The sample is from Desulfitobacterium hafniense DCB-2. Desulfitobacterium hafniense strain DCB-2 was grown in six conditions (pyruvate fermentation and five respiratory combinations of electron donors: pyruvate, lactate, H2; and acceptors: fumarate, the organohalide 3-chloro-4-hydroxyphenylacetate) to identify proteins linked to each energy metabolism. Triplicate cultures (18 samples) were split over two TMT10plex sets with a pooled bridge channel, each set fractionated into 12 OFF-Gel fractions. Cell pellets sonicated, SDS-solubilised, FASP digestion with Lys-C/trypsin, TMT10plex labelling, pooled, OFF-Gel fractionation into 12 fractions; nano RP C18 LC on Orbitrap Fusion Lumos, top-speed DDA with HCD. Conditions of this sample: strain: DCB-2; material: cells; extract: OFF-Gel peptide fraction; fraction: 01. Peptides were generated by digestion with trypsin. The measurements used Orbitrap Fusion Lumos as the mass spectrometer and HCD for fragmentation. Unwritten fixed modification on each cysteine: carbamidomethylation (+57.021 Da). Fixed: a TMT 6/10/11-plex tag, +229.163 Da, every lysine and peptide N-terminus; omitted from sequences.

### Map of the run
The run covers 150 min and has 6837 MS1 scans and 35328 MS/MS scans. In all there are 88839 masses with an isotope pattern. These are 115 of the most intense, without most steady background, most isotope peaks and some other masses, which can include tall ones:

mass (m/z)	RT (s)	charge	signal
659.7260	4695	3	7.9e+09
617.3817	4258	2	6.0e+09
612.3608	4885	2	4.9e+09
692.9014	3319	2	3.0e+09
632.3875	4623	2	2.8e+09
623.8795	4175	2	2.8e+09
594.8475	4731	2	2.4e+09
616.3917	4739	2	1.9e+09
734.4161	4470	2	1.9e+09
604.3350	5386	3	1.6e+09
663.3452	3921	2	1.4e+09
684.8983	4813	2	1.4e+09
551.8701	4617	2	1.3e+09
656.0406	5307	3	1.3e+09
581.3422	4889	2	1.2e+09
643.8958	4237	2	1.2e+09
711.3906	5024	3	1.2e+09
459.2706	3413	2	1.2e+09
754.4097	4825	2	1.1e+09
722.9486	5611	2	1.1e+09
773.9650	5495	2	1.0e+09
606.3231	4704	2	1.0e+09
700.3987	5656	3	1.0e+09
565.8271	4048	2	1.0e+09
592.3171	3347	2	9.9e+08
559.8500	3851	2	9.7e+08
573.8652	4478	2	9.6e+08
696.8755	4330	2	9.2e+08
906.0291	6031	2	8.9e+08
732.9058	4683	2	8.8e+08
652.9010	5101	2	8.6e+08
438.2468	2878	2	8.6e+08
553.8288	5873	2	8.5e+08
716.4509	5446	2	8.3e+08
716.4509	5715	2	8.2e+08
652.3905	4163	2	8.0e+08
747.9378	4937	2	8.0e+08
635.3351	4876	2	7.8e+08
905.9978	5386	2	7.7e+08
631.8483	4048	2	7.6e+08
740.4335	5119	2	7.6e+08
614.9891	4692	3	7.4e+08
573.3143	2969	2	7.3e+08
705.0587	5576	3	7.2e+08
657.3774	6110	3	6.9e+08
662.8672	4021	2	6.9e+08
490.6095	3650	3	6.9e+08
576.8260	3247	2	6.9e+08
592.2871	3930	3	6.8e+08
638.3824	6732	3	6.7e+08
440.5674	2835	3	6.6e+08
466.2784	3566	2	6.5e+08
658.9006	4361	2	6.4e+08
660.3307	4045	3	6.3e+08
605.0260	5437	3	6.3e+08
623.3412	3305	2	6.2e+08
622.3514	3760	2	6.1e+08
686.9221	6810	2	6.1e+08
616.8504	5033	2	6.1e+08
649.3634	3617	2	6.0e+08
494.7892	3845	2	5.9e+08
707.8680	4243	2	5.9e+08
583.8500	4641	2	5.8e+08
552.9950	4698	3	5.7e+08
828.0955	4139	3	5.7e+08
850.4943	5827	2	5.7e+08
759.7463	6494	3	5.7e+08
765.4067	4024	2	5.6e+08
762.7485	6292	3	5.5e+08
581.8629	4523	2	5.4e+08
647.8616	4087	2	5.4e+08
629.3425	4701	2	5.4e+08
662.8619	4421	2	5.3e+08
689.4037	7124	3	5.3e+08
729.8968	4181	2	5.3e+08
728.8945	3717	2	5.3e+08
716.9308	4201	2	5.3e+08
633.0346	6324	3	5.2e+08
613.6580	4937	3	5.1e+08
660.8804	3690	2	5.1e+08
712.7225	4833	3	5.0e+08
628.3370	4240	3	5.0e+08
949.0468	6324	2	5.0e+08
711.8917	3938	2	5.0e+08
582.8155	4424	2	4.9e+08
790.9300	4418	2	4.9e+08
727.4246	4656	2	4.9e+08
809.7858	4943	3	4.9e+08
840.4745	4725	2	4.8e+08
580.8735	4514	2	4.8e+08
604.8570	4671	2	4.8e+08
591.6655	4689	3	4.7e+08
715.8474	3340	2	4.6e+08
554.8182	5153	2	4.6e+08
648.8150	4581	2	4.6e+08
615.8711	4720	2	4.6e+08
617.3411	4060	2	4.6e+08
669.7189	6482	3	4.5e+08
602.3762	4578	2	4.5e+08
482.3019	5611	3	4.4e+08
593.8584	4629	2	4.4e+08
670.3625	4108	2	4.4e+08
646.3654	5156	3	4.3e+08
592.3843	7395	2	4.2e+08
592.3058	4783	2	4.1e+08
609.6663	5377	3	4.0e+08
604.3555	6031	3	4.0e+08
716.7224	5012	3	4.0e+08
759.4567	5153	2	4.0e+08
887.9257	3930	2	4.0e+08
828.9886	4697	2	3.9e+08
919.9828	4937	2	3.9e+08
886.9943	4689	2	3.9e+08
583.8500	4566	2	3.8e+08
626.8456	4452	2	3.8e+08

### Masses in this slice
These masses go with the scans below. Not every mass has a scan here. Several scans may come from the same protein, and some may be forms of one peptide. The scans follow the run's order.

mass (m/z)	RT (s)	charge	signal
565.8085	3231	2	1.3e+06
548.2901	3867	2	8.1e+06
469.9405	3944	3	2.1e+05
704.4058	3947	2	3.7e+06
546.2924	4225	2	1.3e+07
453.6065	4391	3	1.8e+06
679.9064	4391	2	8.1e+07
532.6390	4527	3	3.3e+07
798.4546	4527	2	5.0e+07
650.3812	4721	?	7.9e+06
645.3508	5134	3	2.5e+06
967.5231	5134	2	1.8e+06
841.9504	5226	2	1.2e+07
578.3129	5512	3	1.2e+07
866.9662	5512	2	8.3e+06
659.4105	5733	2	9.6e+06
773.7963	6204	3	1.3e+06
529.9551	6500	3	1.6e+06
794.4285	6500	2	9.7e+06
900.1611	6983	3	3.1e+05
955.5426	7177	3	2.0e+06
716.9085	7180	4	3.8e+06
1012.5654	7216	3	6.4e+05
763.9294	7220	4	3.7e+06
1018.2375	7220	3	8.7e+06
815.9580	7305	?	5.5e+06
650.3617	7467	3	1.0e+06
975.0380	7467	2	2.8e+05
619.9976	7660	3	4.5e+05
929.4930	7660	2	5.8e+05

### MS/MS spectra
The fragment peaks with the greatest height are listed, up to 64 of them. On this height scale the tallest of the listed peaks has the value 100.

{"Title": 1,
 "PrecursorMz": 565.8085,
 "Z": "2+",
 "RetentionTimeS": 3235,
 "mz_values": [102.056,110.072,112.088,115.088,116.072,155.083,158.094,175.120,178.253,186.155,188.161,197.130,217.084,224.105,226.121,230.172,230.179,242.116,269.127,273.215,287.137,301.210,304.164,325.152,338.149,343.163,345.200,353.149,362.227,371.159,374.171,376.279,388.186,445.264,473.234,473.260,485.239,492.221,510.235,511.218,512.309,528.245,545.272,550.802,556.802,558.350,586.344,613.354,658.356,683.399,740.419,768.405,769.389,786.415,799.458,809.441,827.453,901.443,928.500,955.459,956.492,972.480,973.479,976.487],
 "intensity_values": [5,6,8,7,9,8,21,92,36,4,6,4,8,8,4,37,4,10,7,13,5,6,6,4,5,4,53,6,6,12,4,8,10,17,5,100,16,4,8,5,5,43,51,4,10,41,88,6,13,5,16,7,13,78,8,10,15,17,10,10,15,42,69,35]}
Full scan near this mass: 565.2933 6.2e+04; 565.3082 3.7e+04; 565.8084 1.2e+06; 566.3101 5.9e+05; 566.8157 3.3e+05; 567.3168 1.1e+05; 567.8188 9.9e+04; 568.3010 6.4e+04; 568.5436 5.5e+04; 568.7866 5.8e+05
Peak assignments: 175.120: y1; 304.164: y2; 545.272: y5; 658.356: y6; 786.415: y7; 345.200: b1; 473.260: b2; 586.344: b3; 683.399: b4; 740.419: b5; 827.453: b6; 956.492: b7; 158.094: y1-NH3; 287.137: y2-NH3; 374.171: y3-NH3; 528.245: y5-NH3; 768.405: y7-H2O; 769.389: y7-NH3; 809.441: b6-H2O; 445.264: a2; 558.350: a3; 799.458: a6; 928.500: a7; 556.802: p-H2O^2+; 155.083: internal PG; 217.084: internal SE; 224.105: internal PGS-H2O; 242.116: internal PGS; 371.159: internal PGSE; 102.056: Imm-E; 112.088: Imm-R-NH3; 230.172: tag ion
Putative IDs:
1) N(+0.98)QLPGSER - confident

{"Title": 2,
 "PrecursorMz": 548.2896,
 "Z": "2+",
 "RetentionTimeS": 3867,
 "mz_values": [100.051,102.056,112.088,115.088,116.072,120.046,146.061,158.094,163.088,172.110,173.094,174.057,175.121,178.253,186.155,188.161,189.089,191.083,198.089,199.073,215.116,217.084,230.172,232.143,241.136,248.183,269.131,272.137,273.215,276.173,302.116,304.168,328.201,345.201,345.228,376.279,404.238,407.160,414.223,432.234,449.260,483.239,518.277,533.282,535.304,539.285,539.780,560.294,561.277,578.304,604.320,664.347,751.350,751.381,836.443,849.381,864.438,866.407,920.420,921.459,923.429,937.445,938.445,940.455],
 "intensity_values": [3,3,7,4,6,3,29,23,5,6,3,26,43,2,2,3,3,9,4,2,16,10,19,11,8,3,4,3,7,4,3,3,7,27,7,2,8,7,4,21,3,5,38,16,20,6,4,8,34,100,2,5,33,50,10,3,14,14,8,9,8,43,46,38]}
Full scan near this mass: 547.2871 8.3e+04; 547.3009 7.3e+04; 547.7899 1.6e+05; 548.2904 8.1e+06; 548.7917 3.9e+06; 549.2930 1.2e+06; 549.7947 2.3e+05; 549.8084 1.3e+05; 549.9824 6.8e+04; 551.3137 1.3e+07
Peak assignments: 175.121: y1; 232.143: y2; 345.228: y3; 535.304: y4; 664.347: y5; 751.381: y6; 345.201: b1; 432.234: b2; 561.277: b3; 751.350: b4; 864.438: b5; 921.459: b6; 158.094: y1-NH3; 215.116: y2-NH3; 328.201: y3-NH3; 518.277: y4-NH3; 414.223: b2-H2O; 404.238: a2; 533.282: a3; 836.443: a5; 539.285: p-H2O^2+; 539.780: p-NH3^2+; 189.089: internal SE-CO; 199.073: internal SE-H2O; 217.084: internal SE; 276.173: internal W(+3.99)L-CO; 304.168: internal W(+3.99)L; 407.160: internal SEW(+3.99); 102.056: Imm-E; 112.088: Imm-R-NH3; 230.172: tag ion
Putative IDs:
1) DSEW(+3.99)LGR - probable

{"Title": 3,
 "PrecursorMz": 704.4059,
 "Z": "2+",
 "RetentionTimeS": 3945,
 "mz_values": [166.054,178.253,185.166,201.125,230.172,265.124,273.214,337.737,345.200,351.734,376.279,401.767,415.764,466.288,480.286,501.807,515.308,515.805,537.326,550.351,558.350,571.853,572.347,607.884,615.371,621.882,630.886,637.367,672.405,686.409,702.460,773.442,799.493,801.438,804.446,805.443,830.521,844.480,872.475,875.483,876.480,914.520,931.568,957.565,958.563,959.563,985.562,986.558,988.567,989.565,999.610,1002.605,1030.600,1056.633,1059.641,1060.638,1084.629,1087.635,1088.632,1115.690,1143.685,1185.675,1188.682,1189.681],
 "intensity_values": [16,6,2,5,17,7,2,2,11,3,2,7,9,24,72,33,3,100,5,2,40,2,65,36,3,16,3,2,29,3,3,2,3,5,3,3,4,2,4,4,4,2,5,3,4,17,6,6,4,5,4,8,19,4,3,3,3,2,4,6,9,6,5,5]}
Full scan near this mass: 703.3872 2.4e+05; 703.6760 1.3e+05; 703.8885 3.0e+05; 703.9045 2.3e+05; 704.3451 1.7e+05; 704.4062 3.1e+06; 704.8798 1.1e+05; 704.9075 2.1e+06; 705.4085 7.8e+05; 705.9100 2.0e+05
Peak assignments: 166.054: y1; 265.124: y2; 345.200: b1; 702.460: b2; 830.521: b3; 959.563: b4; 480.286: b4^2+; 1030.600: b5; 515.805: b5^2+; 1143.685: b6; 572.347: b6^2+; 621.882: b7^2+; 201.125: y2-CH4SO; 999.610: y7-CH4SO; 931.568: a4; 1002.605: a5; 1115.690: a6; 672.405: p-CH4SO^2+; 615.371: internal KQE; 686.409: internal KQEA; 230.172: tag ion
Putative IDs:
1) DKQEALVM(+15.99) - confident

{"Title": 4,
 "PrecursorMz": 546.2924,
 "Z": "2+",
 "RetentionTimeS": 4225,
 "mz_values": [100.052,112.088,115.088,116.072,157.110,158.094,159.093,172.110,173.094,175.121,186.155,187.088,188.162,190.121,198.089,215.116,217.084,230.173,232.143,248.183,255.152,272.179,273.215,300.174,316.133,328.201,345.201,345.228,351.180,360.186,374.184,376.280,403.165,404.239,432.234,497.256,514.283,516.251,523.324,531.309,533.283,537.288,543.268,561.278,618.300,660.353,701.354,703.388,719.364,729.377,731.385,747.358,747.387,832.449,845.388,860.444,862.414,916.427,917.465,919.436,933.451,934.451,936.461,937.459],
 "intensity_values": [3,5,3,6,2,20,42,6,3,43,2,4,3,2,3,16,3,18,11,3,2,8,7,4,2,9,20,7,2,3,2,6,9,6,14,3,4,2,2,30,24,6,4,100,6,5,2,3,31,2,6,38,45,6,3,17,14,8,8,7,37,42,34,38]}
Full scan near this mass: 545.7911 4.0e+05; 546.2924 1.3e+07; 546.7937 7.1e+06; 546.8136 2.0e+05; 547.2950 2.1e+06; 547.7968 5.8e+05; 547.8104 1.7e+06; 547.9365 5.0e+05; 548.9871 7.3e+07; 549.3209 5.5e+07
Against scan 2, the neutral mass is about 3.99 Da lighter. Recurring here: scan 2's b1, b2, b3, y1, y2 and y3. Moved by the same mass: that scan's b4 to 747.358, b5 to 860.444, b6 to 917.465, y4 to 531.309, y5 to 660.353.
Peak assignments: 175.121: y1; 232.143: y2; 345.228: y3; 531.309: y4; 660.353: y5; 747.387: y6; 345.201: b1; 432.234: b2; 561.278: b3; 747.358: b4; 860.444: b5; 917.465: b6; 157.110: y1-H2O; 158.094: y1-NH3; 215.116: y2-NH3; 328.201: y3-NH3; 514.283: y4-NH3; 729.377: y6-H2O; 543.268: b3-H2O; 404.239: a2; 533.283: a3; 719.364: a4; 832.449: a5; 537.288: p-H2O^2+; 217.084: internal SE; 272.179: internal WL-CO; 300.174: internal WL; 316.133: internal EW; 403.165: internal SEW; 516.251: internal SEWL; 112.088: Imm-R-NH3; 159.093: Imm-W; 230.173: tag ion
Putative IDs:
1) DSEWLGR - confident

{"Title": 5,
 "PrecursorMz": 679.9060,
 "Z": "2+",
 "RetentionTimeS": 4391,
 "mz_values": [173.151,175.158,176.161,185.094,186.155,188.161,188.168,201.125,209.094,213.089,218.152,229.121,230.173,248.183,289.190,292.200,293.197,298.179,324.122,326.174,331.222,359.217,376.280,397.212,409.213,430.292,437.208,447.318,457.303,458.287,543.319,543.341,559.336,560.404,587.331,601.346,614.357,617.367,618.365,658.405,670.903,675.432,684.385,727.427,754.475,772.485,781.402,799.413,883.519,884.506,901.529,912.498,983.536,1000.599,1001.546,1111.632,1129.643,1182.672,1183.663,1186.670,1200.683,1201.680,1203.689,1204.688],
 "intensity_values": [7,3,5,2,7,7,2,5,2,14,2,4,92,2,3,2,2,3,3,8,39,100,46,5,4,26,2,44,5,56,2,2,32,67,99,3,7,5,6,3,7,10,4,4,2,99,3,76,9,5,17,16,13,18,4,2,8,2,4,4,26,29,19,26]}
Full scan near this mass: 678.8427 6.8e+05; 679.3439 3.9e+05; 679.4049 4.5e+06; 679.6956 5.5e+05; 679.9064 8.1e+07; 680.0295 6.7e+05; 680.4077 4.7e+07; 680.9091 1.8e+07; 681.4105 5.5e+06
Peak assignments: 376.280: y1; 447.318: y2; 560.404: y3; 675.432: y4; 772.485: y5; 901.529: y6; 1000.599: y7; 359.217: b1; 458.287: b2; 587.331: b3; 684.385: b4; 799.413: b5; 912.498: b6; 983.536: b7; 658.405: y4-NH3; 754.475: y5-H2O; 883.519: y6-H2O; 884.506: y6-NH3; 781.402: b5-H2O; 331.222: a1; 430.292: a2; 559.336: a3; 670.903: p-H2O^2+; 185.094: internal PD-CO; 201.125: internal VE-CO; 213.089: internal PD; 229.121: internal VE; 326.174: internal VEP; 397.212: internal PDIA; 230.173: tag ion
Putative IDs:
1) EVEPDIAK - confident

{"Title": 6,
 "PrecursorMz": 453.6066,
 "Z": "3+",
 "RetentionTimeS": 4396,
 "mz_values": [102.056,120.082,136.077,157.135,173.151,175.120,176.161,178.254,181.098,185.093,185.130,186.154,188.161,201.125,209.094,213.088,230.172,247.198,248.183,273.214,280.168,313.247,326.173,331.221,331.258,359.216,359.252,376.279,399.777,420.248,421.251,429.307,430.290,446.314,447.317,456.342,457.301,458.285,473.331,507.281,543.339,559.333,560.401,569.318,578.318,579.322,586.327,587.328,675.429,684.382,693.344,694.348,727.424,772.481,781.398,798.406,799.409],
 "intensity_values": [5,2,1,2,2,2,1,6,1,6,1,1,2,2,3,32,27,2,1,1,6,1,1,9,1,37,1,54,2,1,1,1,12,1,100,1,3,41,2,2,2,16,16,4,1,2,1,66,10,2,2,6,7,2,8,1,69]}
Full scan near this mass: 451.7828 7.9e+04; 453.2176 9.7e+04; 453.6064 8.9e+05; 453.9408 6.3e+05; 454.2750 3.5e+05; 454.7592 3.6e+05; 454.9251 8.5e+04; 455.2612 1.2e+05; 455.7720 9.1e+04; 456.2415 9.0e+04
The same neutral mass as scan 5, at another charge and at about the same time. Shared peaks include that scan's b3, b4, b5, y1, y2, y3, y4 and y5.
Peak assignments: 376.279: y1; 447.317: y2; 560.401: y3; 675.429: y4; 772.481: y5; 359.216: b1; 458.285: b2; 587.328: b3; 684.382: b4; 799.409: b5; 359.252: y1-NH3; 429.307: y2-H2O; 569.318: b3-H2O; 781.398: b5-H2O; 331.221: a1; 430.290: a2; 559.333: a3; 157.135: internal IA-CO; 185.093: internal PD-CO; 185.130: internal IA; 213.088: internal PD; 326.173: internal VEP; 102.056: Imm-E; 230.172: tag ion
Putative IDs:
1) EVEPDIAK - confident

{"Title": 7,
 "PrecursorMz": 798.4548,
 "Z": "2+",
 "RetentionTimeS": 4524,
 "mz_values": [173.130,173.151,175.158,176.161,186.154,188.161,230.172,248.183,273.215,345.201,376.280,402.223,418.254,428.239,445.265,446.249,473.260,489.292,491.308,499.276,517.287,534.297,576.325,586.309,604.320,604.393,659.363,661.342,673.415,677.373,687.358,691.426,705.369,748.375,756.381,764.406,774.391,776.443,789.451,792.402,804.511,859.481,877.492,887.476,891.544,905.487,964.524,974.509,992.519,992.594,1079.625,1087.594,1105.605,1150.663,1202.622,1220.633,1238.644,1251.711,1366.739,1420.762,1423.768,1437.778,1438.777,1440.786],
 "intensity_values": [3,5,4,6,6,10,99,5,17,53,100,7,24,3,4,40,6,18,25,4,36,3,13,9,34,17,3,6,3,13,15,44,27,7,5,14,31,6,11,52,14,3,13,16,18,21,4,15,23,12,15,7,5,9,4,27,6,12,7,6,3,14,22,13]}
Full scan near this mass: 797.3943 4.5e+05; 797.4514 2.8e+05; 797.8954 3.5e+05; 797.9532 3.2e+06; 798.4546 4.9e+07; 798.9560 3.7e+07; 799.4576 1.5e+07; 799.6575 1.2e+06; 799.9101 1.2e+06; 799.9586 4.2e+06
Peak assignments: 376.280: y1; 491.308: y2; 604.393: y3; 691.426: y4; 804.511: y5; 891.544: y6; 992.594: y7; 1079.625: y8; 1150.663: y9; 1251.711: y10; 345.201: b1; 446.249: b2; 517.287: b3; 604.320: b4; 705.369: b5; 792.402: b6; 905.487: b7; 992.519: b8; 1105.605: b9; 1220.633: b10; 673.415: y4-H2O; 428.239: b2-H2O; 499.276: b3-H2O; 586.309: b4-H2O; 687.358: b5-H2O; 774.391: b6-H2O; 887.476: b7-H2O; 974.509: b8-H2O; 1087.594: b9-H2O; 1202.622: b10-H2O; 418.254: a2; 489.292: a3; 576.325: a4; 677.373: a5; 764.406: a6; 877.492: a7; 964.524: a8; 789.451: p-H2O^2+; 230.172: tag ion
Putative IDs:
1) DTASTSISLDK - confident

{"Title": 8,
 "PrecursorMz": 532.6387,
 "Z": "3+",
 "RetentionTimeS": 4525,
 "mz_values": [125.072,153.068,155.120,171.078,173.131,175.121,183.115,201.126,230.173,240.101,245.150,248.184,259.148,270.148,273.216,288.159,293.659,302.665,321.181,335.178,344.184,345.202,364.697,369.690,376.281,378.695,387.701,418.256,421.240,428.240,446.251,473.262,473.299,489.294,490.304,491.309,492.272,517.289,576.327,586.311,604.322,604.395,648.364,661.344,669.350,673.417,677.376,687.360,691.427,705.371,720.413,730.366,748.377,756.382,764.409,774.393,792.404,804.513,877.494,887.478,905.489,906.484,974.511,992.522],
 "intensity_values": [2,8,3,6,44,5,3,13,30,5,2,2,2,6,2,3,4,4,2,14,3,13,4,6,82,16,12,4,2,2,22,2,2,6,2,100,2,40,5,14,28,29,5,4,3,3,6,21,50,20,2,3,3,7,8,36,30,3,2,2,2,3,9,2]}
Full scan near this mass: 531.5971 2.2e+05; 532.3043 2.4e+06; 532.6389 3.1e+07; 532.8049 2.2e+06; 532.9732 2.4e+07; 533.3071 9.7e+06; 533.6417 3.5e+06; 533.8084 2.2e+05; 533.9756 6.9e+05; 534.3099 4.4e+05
The same neutral mass as scan 7, at another charge and at about the same time. Recurring here: scan 7's b6, b7, b8, y1, y2, y3, y4 and y5.
Peak assignments: 376.281: y1; 491.309: y2; 604.395: y3; 691.427: y4; 804.513: y5; 345.202: b1; 446.251: b2; 517.289: b3; 604.322: b4; 705.371: b5; 792.404: b6; 905.489: b7; 992.522: b8; 473.299: y2-H2O; 673.417: y4-H2O; 428.240: b2-H2O; 586.311: b4-H2O; 687.360: b5-H2O; 774.393: b6-H2O; 887.478: b7-H2O; 974.511: b8-H2O; 418.256: a2; 489.294: a3; 576.327: a4; 677.376: a5; 764.409: a6; 877.494: a7; 173.131: internal SI-CO; 183.115: internal SI-H2O; 201.126: internal SI; 270.148: internal SIS-H2O; 288.159: internal SIS; 230.173: tag ion
Putative IDs:
1) DTASTSISLDK - confident

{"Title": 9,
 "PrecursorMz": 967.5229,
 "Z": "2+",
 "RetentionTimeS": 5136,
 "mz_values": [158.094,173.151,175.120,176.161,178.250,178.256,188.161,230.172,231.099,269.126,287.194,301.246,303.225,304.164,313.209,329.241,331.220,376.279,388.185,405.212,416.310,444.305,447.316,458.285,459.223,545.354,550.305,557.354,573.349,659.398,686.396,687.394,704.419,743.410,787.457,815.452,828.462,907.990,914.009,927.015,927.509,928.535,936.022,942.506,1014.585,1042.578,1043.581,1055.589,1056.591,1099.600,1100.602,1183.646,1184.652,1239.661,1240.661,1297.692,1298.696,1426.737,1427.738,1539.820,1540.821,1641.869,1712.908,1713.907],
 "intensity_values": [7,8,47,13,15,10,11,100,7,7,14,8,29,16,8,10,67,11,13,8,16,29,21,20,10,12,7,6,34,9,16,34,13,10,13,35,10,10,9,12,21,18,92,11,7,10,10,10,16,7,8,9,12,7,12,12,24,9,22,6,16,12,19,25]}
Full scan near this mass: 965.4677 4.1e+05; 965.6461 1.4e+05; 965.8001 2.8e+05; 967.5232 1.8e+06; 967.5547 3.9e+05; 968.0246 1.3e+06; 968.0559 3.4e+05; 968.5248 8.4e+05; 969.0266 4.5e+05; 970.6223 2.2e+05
Peak assignments: 175.120: y1; 304.164: y2; 405.212: y3; 331.220: b1; 444.305: b2; 573.349: b3; 687.394: b4; 815.452: b5; 928.535: b6; 1042.578: b7; 1099.600: b8; 158.094: y1-NH3; 388.185: y3-NH3; 828.462: y8-CH4SO; 942.506: y9-CH4SO; 1055.589: y10-CH4SO; 1183.646: y11-CH4SO; 1297.692: y12-CH4SO; 1426.737: y13-CH4SO; 1539.820: y14-CH4SO; 1239.661: b10-CH4SO; 303.225: a1; 416.310: a2; 545.354: a3; 659.398: a4; 787.457: a5; 1014.585: a7; 230.172: tag ion; 1043.581: b7 isotope; 1100.602: b8 isotope; 1184.652: y11-CH4SO isotope
Putative IDs:
1) TIENQLNGM(+15.99)GILTER - confident

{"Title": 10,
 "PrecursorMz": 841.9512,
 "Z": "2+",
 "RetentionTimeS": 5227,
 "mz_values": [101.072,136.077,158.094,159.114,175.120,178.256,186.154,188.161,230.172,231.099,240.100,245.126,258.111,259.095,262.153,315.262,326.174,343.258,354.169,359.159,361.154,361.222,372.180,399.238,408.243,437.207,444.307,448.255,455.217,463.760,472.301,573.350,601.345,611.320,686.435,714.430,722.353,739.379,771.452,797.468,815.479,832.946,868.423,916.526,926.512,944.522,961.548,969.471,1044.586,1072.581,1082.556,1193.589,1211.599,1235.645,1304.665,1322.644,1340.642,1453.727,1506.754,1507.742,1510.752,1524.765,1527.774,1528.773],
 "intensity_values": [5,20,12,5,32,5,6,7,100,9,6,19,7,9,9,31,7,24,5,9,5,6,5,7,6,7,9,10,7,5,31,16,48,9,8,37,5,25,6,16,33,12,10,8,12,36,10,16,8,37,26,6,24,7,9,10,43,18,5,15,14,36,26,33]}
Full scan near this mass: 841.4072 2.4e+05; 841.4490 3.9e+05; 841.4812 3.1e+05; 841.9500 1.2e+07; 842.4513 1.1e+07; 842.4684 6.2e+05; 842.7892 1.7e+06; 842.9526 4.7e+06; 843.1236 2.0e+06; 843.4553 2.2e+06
Peak assignments: 175.120: y1; 262.153: y2; 361.222: y3; 448.255: y4; 611.320: y5; 739.379: y6; 868.423: y7; 969.471: y8; 1082.556: y9; 1211.599: y10; 1340.642: y11; 343.258: b1; 472.301: b2; 601.345: b3; 714.430: b4; 815.479: b5; 944.522: b6; 1072.581: b7; 1235.645: b8; 158.094: y1-NH3; 245.126: y2-NH3; 722.353: y6-NH3; 1193.589: y10-H2O; 1322.644: y11-H2O; 797.468: b5-H2O; 926.512: b6-H2O; 1304.665: b9-H2O; 315.262: a1; 444.307: a2; 573.350: a3; 686.435: a4; 916.526: a6; 1044.586: a7; 832.946: p-H2O^2+; 231.099: internal TE; 240.100: internal EQ-H2O; 258.111: internal EQ; 259.095: internal EE; 354.169: internal EEL-H2O; 359.159: internal TEQ; 372.180: internal EEL; 437.207: internal YSVS; 101.072: Imm-Q; 136.077: Imm-Y; 230.172: tag ion
Putative IDs:
1) IEELTEQYSVSR - confident

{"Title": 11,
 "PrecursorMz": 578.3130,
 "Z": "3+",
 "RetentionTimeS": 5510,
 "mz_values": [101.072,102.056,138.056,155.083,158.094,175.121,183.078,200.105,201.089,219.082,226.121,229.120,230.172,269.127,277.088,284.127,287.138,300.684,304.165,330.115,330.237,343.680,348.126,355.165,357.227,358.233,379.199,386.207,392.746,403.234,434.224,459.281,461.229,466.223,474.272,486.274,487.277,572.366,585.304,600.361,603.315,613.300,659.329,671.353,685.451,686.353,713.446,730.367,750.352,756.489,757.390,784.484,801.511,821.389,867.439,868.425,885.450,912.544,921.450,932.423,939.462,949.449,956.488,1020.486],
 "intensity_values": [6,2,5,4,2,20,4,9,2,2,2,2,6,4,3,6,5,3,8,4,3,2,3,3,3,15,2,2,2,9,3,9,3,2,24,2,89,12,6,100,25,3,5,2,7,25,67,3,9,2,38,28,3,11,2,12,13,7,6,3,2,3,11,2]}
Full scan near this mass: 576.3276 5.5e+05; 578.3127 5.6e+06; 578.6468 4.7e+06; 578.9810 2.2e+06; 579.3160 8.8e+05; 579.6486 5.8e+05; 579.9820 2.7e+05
Peak assignments: 175.121: y1; 304.165: y2; 403.234: y3; 474.272: y4; 603.315: y5; 750.352: y6; 821.389: y7; 949.449: y8; 1020.486: y9; 358.233: b1; 487.277: b2; 600.361: b3; 713.446: b4; 784.484: b5; 912.544: b6; 158.094: y1-NH3; 287.138: y2-NH3; 386.207: y3-NH3; 585.304: y5-H2O; 686.353: y6-CH4SO; 757.390: y7-CH4SO; 885.450: y8-CH4SO; 932.423: y8-NH3; 466.223: y8-H2O^2+; 956.488: y9-CH4SO; 330.237: a1; 459.281: a2; 572.366: a3; 685.451: a4; 756.489: a5; 183.078: internal EA-H2O; 200.105: internal AQ; 201.089: internal EA; 219.082: internal AM(+15.99); 229.120: internal VE; 277.088: internal M(+15.99)E; 330.115: internal AM(+15.99)E-H2O; 348.126: internal AM(+15.99)E; 101.072: Imm-Q; 102.056: Imm-E; 230.172: tag ion
Putative IDs:
1) QELLAQAM(+15.99)EAVER - confident

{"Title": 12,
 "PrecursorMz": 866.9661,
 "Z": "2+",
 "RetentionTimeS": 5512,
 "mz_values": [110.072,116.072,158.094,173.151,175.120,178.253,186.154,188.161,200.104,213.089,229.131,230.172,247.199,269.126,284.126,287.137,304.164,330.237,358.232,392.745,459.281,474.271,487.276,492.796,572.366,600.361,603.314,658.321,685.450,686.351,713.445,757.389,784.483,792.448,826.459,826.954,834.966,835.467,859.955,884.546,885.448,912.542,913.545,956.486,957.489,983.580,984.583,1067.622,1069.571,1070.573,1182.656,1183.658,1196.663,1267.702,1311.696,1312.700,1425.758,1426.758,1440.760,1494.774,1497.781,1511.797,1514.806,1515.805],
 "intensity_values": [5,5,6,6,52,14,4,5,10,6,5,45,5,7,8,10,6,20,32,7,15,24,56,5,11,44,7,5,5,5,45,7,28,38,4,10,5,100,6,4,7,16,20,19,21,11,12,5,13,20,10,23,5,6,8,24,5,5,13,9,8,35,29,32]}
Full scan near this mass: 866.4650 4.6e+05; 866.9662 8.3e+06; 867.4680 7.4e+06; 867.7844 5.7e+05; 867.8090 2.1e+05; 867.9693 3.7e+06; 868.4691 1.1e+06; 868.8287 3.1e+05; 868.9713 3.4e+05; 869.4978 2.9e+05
The same neutral mass as scan 11, in a different charge state and at about the same time. Shared peaks include that scan's b3, b4, b5, b6, y1, y2, y4 and y5.
Peak assignments: 175.120: y1; 304.164: y2; 474.271: y4; 603.314: y5; 358.232: b1; 487.276: b2; 600.361: b3; 713.445: b4; 784.483: b5; 912.542: b6; 983.580: b7; 158.094: y1-NH3; 287.137: y2-NH3; 686.351: y6-CH4SO; 757.389: y7-CH4SO; 885.448: y8-CH4SO; 956.486: y9-CH4SO; 1069.571: y10-CH4SO; 1182.656: y11-CH4SO; 1311.696: y12-CH4SO; 330.237: a1; 459.281: a2; 572.366: a3; 685.450: a4; 884.546: a6; 834.966: p-CH4SO^2+; 230.172: tag ion; 957.489: y9-CH4SO isotope; 984.583: b7 isotope
Putative IDs:
1) QELLAQAM(+15.99)EAVER - confident

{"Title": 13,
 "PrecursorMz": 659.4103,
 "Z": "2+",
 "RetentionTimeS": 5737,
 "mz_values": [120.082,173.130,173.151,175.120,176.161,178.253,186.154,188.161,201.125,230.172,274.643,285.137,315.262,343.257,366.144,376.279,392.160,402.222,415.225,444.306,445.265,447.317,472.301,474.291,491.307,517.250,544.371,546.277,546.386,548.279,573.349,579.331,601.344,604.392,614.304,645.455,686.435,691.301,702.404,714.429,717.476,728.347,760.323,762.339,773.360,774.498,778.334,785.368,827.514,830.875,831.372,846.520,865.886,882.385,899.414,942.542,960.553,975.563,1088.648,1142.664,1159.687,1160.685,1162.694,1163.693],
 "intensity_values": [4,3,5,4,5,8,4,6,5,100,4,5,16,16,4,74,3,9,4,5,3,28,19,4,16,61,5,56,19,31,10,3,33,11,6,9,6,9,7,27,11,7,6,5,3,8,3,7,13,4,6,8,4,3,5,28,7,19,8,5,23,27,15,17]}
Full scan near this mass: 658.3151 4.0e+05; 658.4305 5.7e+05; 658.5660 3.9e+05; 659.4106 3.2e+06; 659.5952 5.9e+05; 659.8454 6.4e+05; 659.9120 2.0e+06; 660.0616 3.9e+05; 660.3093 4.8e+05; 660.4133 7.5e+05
Peak assignments: 376.279: y1; 491.307: y2; 604.392: y3; 717.476: y4; 846.520: y5; 975.563: y6; 343.257: b1; 472.301: b2; 601.344: b3; 714.429: b4; 827.514: b5; 942.542: b6; 315.262: a1; 444.306: a2; 573.349: a3; 686.435: a4; 230.172: tag ion
Putative IDs:
1) LEELIDK - possible
2) LEEILDK - unlikely
The sequence fits with Ile and with Leu.

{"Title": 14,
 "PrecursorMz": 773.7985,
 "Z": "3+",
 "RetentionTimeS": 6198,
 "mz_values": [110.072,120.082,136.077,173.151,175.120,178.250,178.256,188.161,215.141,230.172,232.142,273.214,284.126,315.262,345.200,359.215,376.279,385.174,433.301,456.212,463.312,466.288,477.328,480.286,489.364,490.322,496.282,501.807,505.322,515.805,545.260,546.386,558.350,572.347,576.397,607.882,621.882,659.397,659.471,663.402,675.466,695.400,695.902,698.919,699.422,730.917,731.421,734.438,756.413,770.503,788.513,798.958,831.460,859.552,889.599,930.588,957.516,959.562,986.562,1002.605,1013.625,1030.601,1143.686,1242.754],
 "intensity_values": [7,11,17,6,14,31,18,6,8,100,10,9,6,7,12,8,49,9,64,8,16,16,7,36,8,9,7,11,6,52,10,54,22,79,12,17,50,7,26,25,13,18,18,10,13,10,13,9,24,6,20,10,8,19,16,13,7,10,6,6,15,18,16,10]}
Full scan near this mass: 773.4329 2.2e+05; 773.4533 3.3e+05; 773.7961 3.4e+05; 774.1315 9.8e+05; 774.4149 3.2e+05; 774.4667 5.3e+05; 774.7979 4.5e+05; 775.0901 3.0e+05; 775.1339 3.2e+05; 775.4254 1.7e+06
Compared with scan 3, this peptide measures about 911.58 Da heavier. Recurring here: that scan's b1, b4, b4^2+, b5, b5^2+, b6, b6^2+ and b7^2+.
Peak assignments: 376.279: y1; 433.301: y2; 546.386: y3; 659.471: y4; 788.513: y5; 859.552: y6; 930.588: y7; 345.200: b1; 959.562: b4; 480.286: b4^2+; 1030.601: b5; 515.805: b5^2+; 1143.686: b6; 572.347: b6^2+; 1242.754: b7; 621.882: b7^2+; 695.400: b8^2+; 730.917: b9^2+; 770.503: y5-H2O; 1013.625: y8-CH4SO; 1002.605: a5; 230.172: tag ion; 695.902: b8^2+ isotope; 731.421: b9^2+ isotope
Putative IDs:
1) DKQEALVM(+15.99)AAEIIGK - confident

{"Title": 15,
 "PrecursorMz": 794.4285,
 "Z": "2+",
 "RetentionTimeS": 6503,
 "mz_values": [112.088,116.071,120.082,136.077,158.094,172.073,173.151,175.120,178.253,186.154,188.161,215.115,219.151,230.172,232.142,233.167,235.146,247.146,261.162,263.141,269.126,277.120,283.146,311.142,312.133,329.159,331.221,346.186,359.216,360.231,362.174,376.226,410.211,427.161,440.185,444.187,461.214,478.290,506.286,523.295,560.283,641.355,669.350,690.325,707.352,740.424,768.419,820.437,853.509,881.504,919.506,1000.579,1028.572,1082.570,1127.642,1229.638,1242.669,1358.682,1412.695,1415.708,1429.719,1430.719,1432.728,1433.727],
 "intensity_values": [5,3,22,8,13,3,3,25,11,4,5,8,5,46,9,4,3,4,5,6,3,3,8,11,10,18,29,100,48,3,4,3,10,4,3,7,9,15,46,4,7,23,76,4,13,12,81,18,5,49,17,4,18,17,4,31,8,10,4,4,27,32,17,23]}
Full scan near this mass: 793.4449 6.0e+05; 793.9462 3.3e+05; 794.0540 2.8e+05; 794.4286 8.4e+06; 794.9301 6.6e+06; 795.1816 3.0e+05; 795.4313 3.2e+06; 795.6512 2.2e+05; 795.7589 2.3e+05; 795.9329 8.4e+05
Peak assignments: 175.120: y1; 232.142: y2; 346.186: y3; 461.214: y4; 560.283: y5; 707.352: y6; 820.437: y7; 919.506: y8; 1082.570: y9; 1229.638: y10; 359.216: b1; 506.286: b2; 669.350: b3; 768.419: b4; 881.504: b5; 1028.572: b6; 1127.642: b7; 1242.669: b8; 158.094: y1-NH3; 215.115: y2-NH3; 329.159: y3-NH3; 444.187: y4-NH3; 690.325: y6-NH3; 331.221: a1; 478.290: a2; 641.355: a3; 740.424: a4; 853.509: a5; 1000.579: a6; 172.073: internal NG; 219.151: internal FV-CO; 233.167: internal IF-CO; 235.146: internal YV-CO; 247.146: internal FV; 261.162: internal IF; 263.141: internal YV; 283.146: internal FY-CO; 311.142: internal FY; 360.231: internal VIF; 362.174: internal FVD; 376.226: internal YVI; 410.211: internal FYV; 523.295: internal FYVI; 112.088: Imm-R-NH3; 120.082: Imm-F; 136.077: Imm-Y; 230.172: tag ion
Putative IDs:
1) EFYVIFVDNGR - confident

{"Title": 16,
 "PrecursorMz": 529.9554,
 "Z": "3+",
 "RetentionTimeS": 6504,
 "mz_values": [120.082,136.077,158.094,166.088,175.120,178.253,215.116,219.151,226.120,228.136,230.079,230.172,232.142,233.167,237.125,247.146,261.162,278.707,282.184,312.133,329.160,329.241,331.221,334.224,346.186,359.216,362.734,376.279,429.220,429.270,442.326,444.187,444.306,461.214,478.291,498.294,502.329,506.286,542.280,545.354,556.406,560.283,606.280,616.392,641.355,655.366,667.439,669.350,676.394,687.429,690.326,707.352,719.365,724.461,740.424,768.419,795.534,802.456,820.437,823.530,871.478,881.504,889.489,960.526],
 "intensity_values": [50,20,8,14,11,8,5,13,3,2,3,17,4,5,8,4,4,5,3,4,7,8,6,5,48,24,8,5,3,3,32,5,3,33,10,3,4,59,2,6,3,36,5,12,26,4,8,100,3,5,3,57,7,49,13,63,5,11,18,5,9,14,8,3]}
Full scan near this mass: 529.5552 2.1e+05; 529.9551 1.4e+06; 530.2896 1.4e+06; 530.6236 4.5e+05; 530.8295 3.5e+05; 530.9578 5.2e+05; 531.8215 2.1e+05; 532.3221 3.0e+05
Same neutral mass as scan 15, in a different charge state and at about the same time. The peaks in common include scan 15's b5, y1, y2, y3, y4, y5, y6 and y7.
Peak assignments: 175.120: y1; 232.142: y2; 346.186: y3; 461.214: y4; 560.283: y5; 707.352: y6; 820.437: y7; 359.216: b1; 506.286: b2; 669.350: b3; 768.419: b4; 881.504: b5; 158.094: y1-NH3; 215.116: y2-NH3; 329.160: y3-NH3; 444.187: y4-NH3; 690.326: y6-NH3; 331.221: a1; 478.291: a2; 641.355: a3; 740.424: a4; 219.151: internal FV-CO; 230.079: internal DN; 233.167: internal IF-CO; 247.146: internal FV; 261.162: internal IF; 120.082: Imm-F; 136.077: Imm-Y; 230.172: tag ion
Putative IDs:
1) EFYVIFVDNGR - confident

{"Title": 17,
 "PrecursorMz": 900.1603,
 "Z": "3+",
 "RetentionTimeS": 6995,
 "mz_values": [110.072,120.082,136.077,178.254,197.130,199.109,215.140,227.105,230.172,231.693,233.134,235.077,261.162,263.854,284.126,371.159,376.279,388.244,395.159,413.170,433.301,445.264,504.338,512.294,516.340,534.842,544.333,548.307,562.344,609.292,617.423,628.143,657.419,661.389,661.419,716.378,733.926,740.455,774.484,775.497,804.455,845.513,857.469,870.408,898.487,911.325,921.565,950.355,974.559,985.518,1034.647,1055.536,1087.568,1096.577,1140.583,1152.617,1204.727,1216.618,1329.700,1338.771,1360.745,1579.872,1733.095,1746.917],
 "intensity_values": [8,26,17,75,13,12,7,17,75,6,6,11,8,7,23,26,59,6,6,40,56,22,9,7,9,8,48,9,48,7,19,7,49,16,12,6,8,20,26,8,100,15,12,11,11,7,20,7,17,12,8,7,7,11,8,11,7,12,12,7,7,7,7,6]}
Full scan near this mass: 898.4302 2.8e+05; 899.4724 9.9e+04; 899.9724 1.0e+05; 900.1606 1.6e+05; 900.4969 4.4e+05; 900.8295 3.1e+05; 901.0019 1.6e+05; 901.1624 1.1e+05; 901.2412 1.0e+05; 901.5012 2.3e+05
Peak assignments: 376.279: y1; 433.301: y2; 562.344: y3; 661.419: y4; 921.565: y6; 1034.647: y7; 445.264: b3; 544.333: b4; 657.419: b5; 804.455: b6; 1087.568: b9; 1216.618: b10; 1329.700: b11; 1204.727: y9-CH4SO; 740.455: b6-CH4SO; 1152.617: b10-CH4SO; 516.340: a4; 197.130: internal IT-H2O; 215.140: internal IT; 235.077: internal SM(+15.99); 261.162: internal IF; 284.126: internal PGE; 413.170: internal PGEE; 120.082: Imm-F; 230.172: tag ion
Putative IDs:
1) GSAVIM(+15.99)PGEEITSM(+15.99)IFLVEGK - confident

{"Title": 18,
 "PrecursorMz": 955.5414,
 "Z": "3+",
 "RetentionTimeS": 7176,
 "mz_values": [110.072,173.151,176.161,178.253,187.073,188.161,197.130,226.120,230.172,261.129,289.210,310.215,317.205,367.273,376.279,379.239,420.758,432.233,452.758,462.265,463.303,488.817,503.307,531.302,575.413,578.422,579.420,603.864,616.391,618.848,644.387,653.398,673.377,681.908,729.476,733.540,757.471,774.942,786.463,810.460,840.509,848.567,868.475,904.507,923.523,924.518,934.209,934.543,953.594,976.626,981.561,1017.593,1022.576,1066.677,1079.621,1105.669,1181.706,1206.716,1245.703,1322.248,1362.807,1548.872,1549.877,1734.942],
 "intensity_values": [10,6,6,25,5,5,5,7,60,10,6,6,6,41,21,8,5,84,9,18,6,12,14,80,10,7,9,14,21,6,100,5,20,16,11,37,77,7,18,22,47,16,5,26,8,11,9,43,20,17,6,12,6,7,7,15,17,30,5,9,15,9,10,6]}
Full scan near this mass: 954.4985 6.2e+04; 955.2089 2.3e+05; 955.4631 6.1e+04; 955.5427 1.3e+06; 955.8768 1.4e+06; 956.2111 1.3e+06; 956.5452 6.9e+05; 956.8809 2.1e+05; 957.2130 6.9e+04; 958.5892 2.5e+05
Peak assignments: 376.279: y1; 733.540: y2; 367.273: y2^2+; 848.567: y3; 976.626: y4; 488.817: y4^2+; 1105.669: y5; 1206.716: y6; 603.864: y6^2+; 653.398: y7^2+; 1362.807: y8; 681.908: y8^2+; 1548.872: y10; 774.942: y10^2+; 810.460: y11^2+; 1734.942: y12; 924.518: y13^2+; 317.205: b1; 432.233: b2; 531.302: b3; 644.387: b4; 757.471: b5; 904.507: b6; 1017.593: b7; 1245.703: b9; 840.509: b6-CH4SO; 953.594: b7-CH4SO; 1066.677: b8-CH4SO; 1181.706: b9-CH4SO; 289.210: a1; 503.307: a3; 616.391: a4; 729.476: a5; 934.209: p-CH4SO^3+; 187.073: internal DA; 261.129: internal LM(+15.99); 230.172: tag ion; 1549.877: y10 isotope
Putative IDs:
1) SDVILM(+15.99)LLDAGEGVTEQDKK - confident

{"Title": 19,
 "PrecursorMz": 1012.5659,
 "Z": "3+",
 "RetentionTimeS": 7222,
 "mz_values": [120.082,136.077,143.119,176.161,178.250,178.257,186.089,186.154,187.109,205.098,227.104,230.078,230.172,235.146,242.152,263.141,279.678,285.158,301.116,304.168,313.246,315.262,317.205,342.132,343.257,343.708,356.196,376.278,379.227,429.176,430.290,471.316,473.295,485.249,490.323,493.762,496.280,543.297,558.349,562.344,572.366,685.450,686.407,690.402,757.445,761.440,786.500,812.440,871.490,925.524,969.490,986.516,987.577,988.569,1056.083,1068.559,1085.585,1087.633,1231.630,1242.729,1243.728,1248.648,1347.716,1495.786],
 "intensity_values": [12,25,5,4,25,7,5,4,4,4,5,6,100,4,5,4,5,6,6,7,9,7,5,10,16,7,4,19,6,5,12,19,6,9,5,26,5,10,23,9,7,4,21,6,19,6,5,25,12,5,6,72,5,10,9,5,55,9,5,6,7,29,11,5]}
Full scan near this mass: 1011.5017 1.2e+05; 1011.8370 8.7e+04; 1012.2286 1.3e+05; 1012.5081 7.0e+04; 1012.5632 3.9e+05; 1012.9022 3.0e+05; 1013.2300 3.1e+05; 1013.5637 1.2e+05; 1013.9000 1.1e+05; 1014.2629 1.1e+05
Peak assignments: 376.278: y1; 473.295: y2; 572.366: y3; 685.450: y4; 786.500: y5; 988.569: y7; 1087.633: y8; 1243.728: y10; 317.205: b1; 430.290: b2; 558.349: b3; 686.407: b4; 757.445: b5; 871.490: b6; 986.516: b7; 1085.585: b8; 1248.648: b9; 1347.716: b10; 969.490: b7-NH3; 1068.559: b8-NH3; 1231.630: b9-NH3; 186.089: internal AN; 187.109: internal VS; 205.098: internal FG; 230.078: internal ND; 235.146: internal VY-CO; 242.152: internal LQ; 263.141: internal VY; 285.158: internal QGV; 301.116: internal AND; 304.168: internal VFG; 356.196: internal GLQG; 429.176: internal QAND; 120.082: Imm-F; 136.077: Imm-Y; 230.172: tag ion
Putative IDs:
1) SLQQANDVYVFGLQGVVSDTLVN(-17.03)K - possible

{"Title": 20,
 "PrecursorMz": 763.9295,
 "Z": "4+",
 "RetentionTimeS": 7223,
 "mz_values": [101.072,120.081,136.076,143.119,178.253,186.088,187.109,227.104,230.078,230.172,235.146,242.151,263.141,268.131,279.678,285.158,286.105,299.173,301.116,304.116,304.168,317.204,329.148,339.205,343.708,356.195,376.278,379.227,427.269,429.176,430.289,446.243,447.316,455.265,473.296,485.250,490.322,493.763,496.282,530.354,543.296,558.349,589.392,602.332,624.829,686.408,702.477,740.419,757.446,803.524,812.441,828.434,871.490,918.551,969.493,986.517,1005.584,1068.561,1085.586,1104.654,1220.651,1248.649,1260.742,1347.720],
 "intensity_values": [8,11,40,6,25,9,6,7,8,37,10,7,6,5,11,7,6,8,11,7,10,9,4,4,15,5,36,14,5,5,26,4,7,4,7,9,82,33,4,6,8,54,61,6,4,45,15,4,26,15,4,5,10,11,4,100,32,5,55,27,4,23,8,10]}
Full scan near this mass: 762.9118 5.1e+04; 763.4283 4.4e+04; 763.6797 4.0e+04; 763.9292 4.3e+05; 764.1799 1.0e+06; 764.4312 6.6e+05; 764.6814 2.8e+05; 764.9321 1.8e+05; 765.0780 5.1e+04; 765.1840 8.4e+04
Peak assignments: 376.278: y1; 490.322: y2; 589.392: y3; 702.477: y4; 803.524: y5; 918.551: y6; 1005.584: y7; 1104.654: y8; 1260.742: y10; 317.204: b1; 430.289: b2; 558.349: b3; 686.408: b4; 757.446: b5; 871.490: b6; 986.517: b7; 1085.586: b8; 1248.649: b9; 1347.720: b10; 473.296: y2-NH3; 740.419: b5-NH3; 969.493: b7-NH3; 1068.561: b8-NH3; 530.354: a3; 1220.651: a9; 186.088: internal AN; 187.109: internal VS; 230.078: internal ND; 235.146: internal VY-CO; 242.151: internal LQ; 263.141: internal VY; 285.158: internal QGV; 286.105: internal SDT-H2O; 299.173: internal GLQ; 301.116: internal AND; 304.116: internal SDT; 304.168: internal VFG; 329.148: internal NDV; 356.195: internal GLQG; 429.176: internal QAND; 446.243: internal FGLQ; 101.072: Imm-Q; 120.081: Imm-F; 136.076: Imm-Y; 230.172: tag ion
Putative IDs:
1) SLQQANDVYVFGLQGVVSDTLVNK - confident

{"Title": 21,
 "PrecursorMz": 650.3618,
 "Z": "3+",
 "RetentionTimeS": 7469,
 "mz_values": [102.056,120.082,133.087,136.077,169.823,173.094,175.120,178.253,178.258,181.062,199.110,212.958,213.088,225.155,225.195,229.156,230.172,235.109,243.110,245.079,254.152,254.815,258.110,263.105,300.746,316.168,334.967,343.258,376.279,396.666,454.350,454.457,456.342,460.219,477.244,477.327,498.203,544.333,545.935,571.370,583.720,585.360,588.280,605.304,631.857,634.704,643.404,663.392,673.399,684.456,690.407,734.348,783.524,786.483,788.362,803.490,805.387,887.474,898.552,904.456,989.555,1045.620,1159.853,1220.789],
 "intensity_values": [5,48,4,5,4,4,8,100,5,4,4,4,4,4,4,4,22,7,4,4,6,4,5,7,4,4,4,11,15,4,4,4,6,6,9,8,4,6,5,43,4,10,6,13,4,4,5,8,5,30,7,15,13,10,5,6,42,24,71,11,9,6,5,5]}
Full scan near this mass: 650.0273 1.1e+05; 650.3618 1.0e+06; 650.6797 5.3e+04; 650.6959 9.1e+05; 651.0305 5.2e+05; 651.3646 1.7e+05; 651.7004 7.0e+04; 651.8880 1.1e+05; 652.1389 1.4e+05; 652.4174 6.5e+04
Peak assignments: 175.120: y1; 477.244: y4; 605.304: y5; 734.348: y6; 805.387: y7; 904.456: y8; 343.258: b1; 456.342: b2; 571.370: b3; 684.456: b4; 783.524: b5; 898.552: b6; 1045.620: b7; 460.219: y4-NH3; 588.280: y5-NH3; 788.362: y7-NH3; 235.109: internal DF-CO; 243.110: internal QN; 258.110: internal EQ; 263.105: internal DF; 102.056: Imm-E; 120.082: Imm-F; 230.172: tag ion
Putative IDs:
1) LLDLVDFVAEQNSTR - confident

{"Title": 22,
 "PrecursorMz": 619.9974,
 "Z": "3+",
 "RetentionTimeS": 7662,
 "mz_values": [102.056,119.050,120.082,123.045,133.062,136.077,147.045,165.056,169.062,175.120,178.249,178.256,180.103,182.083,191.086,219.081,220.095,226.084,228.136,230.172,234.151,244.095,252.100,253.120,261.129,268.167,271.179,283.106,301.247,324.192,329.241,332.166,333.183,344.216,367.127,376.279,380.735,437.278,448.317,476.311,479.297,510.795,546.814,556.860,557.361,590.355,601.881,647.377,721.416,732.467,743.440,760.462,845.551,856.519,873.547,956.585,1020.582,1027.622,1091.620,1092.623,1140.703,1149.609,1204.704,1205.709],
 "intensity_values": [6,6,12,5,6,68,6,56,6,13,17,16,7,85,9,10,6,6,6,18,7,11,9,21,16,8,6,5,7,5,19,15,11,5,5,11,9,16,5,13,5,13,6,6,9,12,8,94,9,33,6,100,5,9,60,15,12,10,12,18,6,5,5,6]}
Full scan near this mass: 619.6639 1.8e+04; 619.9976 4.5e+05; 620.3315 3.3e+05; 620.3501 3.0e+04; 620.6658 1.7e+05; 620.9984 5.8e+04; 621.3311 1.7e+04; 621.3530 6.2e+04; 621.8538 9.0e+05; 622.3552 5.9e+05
Peak assignments: 182.083: y1; 253.120: y2; 329.241: b1; 476.311: b2; 590.355: b3; 647.377: b4; 760.462: b5; 873.547: b6; 1020.582: b7; 1091.620: b8; 1204.704: b9; 743.440: b5-NH3; 856.519: b6-NH3; 956.585: b7-CH4SO; 1027.622: b8-CH4SO; 1140.703: b9-CH4SO; 301.247: a1; 448.317: a2; 732.467: a5; 845.551: a6; 191.086: internal M(+15.99)A-CO; 219.081: internal M(+15.99)A; 226.084: internal NE-H2O; 228.136: internal LN; 244.095: internal NE; 261.129: internal LM(+15.99); 332.166: internal LM(+15.99)A; 102.056: Imm-E; 120.082: Imm-F; 136.077: Imm-Y; 230.172: tag ion; 1205.709: b9 isotope
Putative IDs:
1) VFNGLLM(+15.99)ALNEGTAY - confident

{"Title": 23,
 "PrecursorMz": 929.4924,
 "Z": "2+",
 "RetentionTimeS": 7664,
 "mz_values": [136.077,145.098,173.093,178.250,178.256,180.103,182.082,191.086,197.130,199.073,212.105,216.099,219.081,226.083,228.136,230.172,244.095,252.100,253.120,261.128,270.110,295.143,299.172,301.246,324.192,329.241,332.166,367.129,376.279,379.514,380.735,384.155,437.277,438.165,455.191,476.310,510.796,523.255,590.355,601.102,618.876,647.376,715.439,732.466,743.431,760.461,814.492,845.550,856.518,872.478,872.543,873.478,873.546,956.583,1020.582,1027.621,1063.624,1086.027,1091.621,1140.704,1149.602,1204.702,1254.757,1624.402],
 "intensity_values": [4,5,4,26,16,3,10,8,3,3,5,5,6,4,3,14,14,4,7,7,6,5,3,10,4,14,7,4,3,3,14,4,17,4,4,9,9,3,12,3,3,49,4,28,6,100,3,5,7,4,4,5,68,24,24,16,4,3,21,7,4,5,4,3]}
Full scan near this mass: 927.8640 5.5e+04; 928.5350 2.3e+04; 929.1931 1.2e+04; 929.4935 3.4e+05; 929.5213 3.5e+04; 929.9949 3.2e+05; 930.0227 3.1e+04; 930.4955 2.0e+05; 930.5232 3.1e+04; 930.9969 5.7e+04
Same neutral mass as scan 22, in a different charge state and at about the same time. Shared peaks include scan 22's b4, b5, b6, b7, b8, b9, y1 and y2.
Peak assignments: 182.082: y1; 253.120: y2; 329.241: b1; 476.310: b2; 590.355: b3; 647.376: b4; 760.461: b5; 873.546: b6; 1020.582: b7; 1091.621: b8; 1204.702: b9; 743.431: b5-NH3; 856.518: b6-NH3; 956.583: b7-CH4SO; 1027.621: b8-CH4SO; 1140.704: b9-CH4SO; 1254.757: b10-CH4SO; 301.246: a1; 732.466: a5; 845.550: a6; 1063.624: a8; 145.098: internal TA-CO; 173.093: internal TA; 191.086: internal M(+15.99)A-CO; 216.099: internal NE-CO; 219.081: internal M(+15.99)A; 226.083: internal NE-H2O; 228.136: internal LN; 244.095: internal NE; 261.128: internal LM(+15.99); 299.172: internal ALN; 332.166: internal LM(+15.99)A; 136.077: Imm-Y; 230.172: tag ion
Putative IDs:
1) VFNGLLM(+15.99)ALNEGTAY - confident

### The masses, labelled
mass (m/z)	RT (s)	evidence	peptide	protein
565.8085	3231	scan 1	N(+0.98)QLPGSER	Ig domain protein group 2 domain protein (B8FWI0)
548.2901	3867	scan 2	DSEW(+3.99)LGR	der
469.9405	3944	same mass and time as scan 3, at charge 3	DKQEALVM(+15.99)	4Fe-4S ferredoxin-type domain-containing protein (B8FYL0)
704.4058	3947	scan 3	DKQEALVM(+15.99)	4Fe-4S ferredoxin-type domain-containing protein (B8FYL0)
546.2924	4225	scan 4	DSEWLGR	der
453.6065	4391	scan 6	EVEPDIAK	4Fe-4S ferredoxin-type domain-containing protein (B8FYL0)
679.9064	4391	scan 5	EVEPDIAK	4Fe-4S ferredoxin-type domain-containing protein (B8FYL0)
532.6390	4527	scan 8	DTASTSISLDK	Ig domain protein group 2 domain protein (B8FWI0)
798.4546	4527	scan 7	DTASTSISLDK	Ig domain protein group 2 domain protein (B8FWI0)
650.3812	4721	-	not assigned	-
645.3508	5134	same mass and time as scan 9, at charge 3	TIENQLNGM(+15.99)GILTER	Ig domain protein group 2 domain protein (B8FWI0)
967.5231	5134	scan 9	TIENQLNGM(+15.99)GILTER	Ig domain protein group 2 domain protein (B8FWI0)
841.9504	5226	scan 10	IEELTEQYSVSR	der
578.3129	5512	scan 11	QELLAQAM(+15.99)EAVER	4Fe-4S ferredoxin-type domain-containing protein (B8FYL0)
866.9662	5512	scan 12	QELLAQAM(+15.99)EAVER	4Fe-4S ferredoxin-type domain-containing protein (B8FYL0)
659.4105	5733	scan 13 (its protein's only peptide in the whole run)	LEELIDK (I or L uncertain)	pth (rests on one peptide)
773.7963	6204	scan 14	DKQEALVM(+15.99)AAEIIGK	4Fe-4S ferredoxin-type domain-containing protein (B8FYL0)
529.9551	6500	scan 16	EFYVIFVDNGR	4Fe-4S ferredoxin-type domain-containing protein (B8FYL0)
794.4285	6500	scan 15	EFYVIFVDNGR	4Fe-4S ferredoxin-type domain-containing protein (B8FYL0)
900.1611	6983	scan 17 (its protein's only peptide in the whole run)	GSAVIM(+15.99)PGEEITSM(+15.99)IFLVEGK	Cyclic nucleotide-binding protein (B8FW11) (rests on one peptide)
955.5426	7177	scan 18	SDVILM(+15.99)LLDAGEGVTEQDKK	der
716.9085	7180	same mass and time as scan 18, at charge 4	SDVILM(+15.99)LLDAGEGVTEQDKK	der
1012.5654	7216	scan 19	SLQQANDVYVFGLQGVVSDTLVN(-17.03)K (uncertain)	Ig domain protein group 2 domain protein (B8FWI0), if the peptide is right
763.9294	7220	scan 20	SLQQANDVYVFGLQGVVSDTLVNK	Ig domain protein group 2 domain protein (B8FWI0)
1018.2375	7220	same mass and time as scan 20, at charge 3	SLQQANDVYVFGLQGVVSDTLVNK	Ig domain protein group 2 domain protein (B8FWI0)
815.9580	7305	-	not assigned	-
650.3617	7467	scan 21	LLDLVDFVAEQNSTR	der
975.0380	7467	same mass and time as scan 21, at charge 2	LLDLVDFVAEQNSTR	der
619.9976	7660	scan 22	VFNGLLM(+15.99)ALNEGTAY	Ig domain protein group 2 domain protein (B8FWI0)
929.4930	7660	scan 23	VFNGLLM(+15.99)ALNEGTAY	Ig domain protein group 2 domain protein (B8FWI0)

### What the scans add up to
- Scans 1, 7, 8, 9, 20, 22 and 23: 5 peptides of Ig domain protein group 2 domain protein (Dhaf_4476, B8FWI0). These scans cover residues 28-38, 77-91, 364-378, 466-473 and 543-566 of its 570 residues. Scan 19 may belong here too.
- Scans 2, 4, 10, 18 and 21: 4 peptides of GTPase Der (der, B8G2P9). These scans cover residues 45-51, 240-251, 259-278 and 340-354 of its 441 residues.
- Scans 3, 5, 6, 11, 12, 14, 15 and 16: 5 peptides of 4Fe-4S ferredoxin-type domain-containing protein (Dhaf_2910, B8FYL0). These scans cover residues 65-77, 87-101, 172-179 and 291-301 of its 400 residues.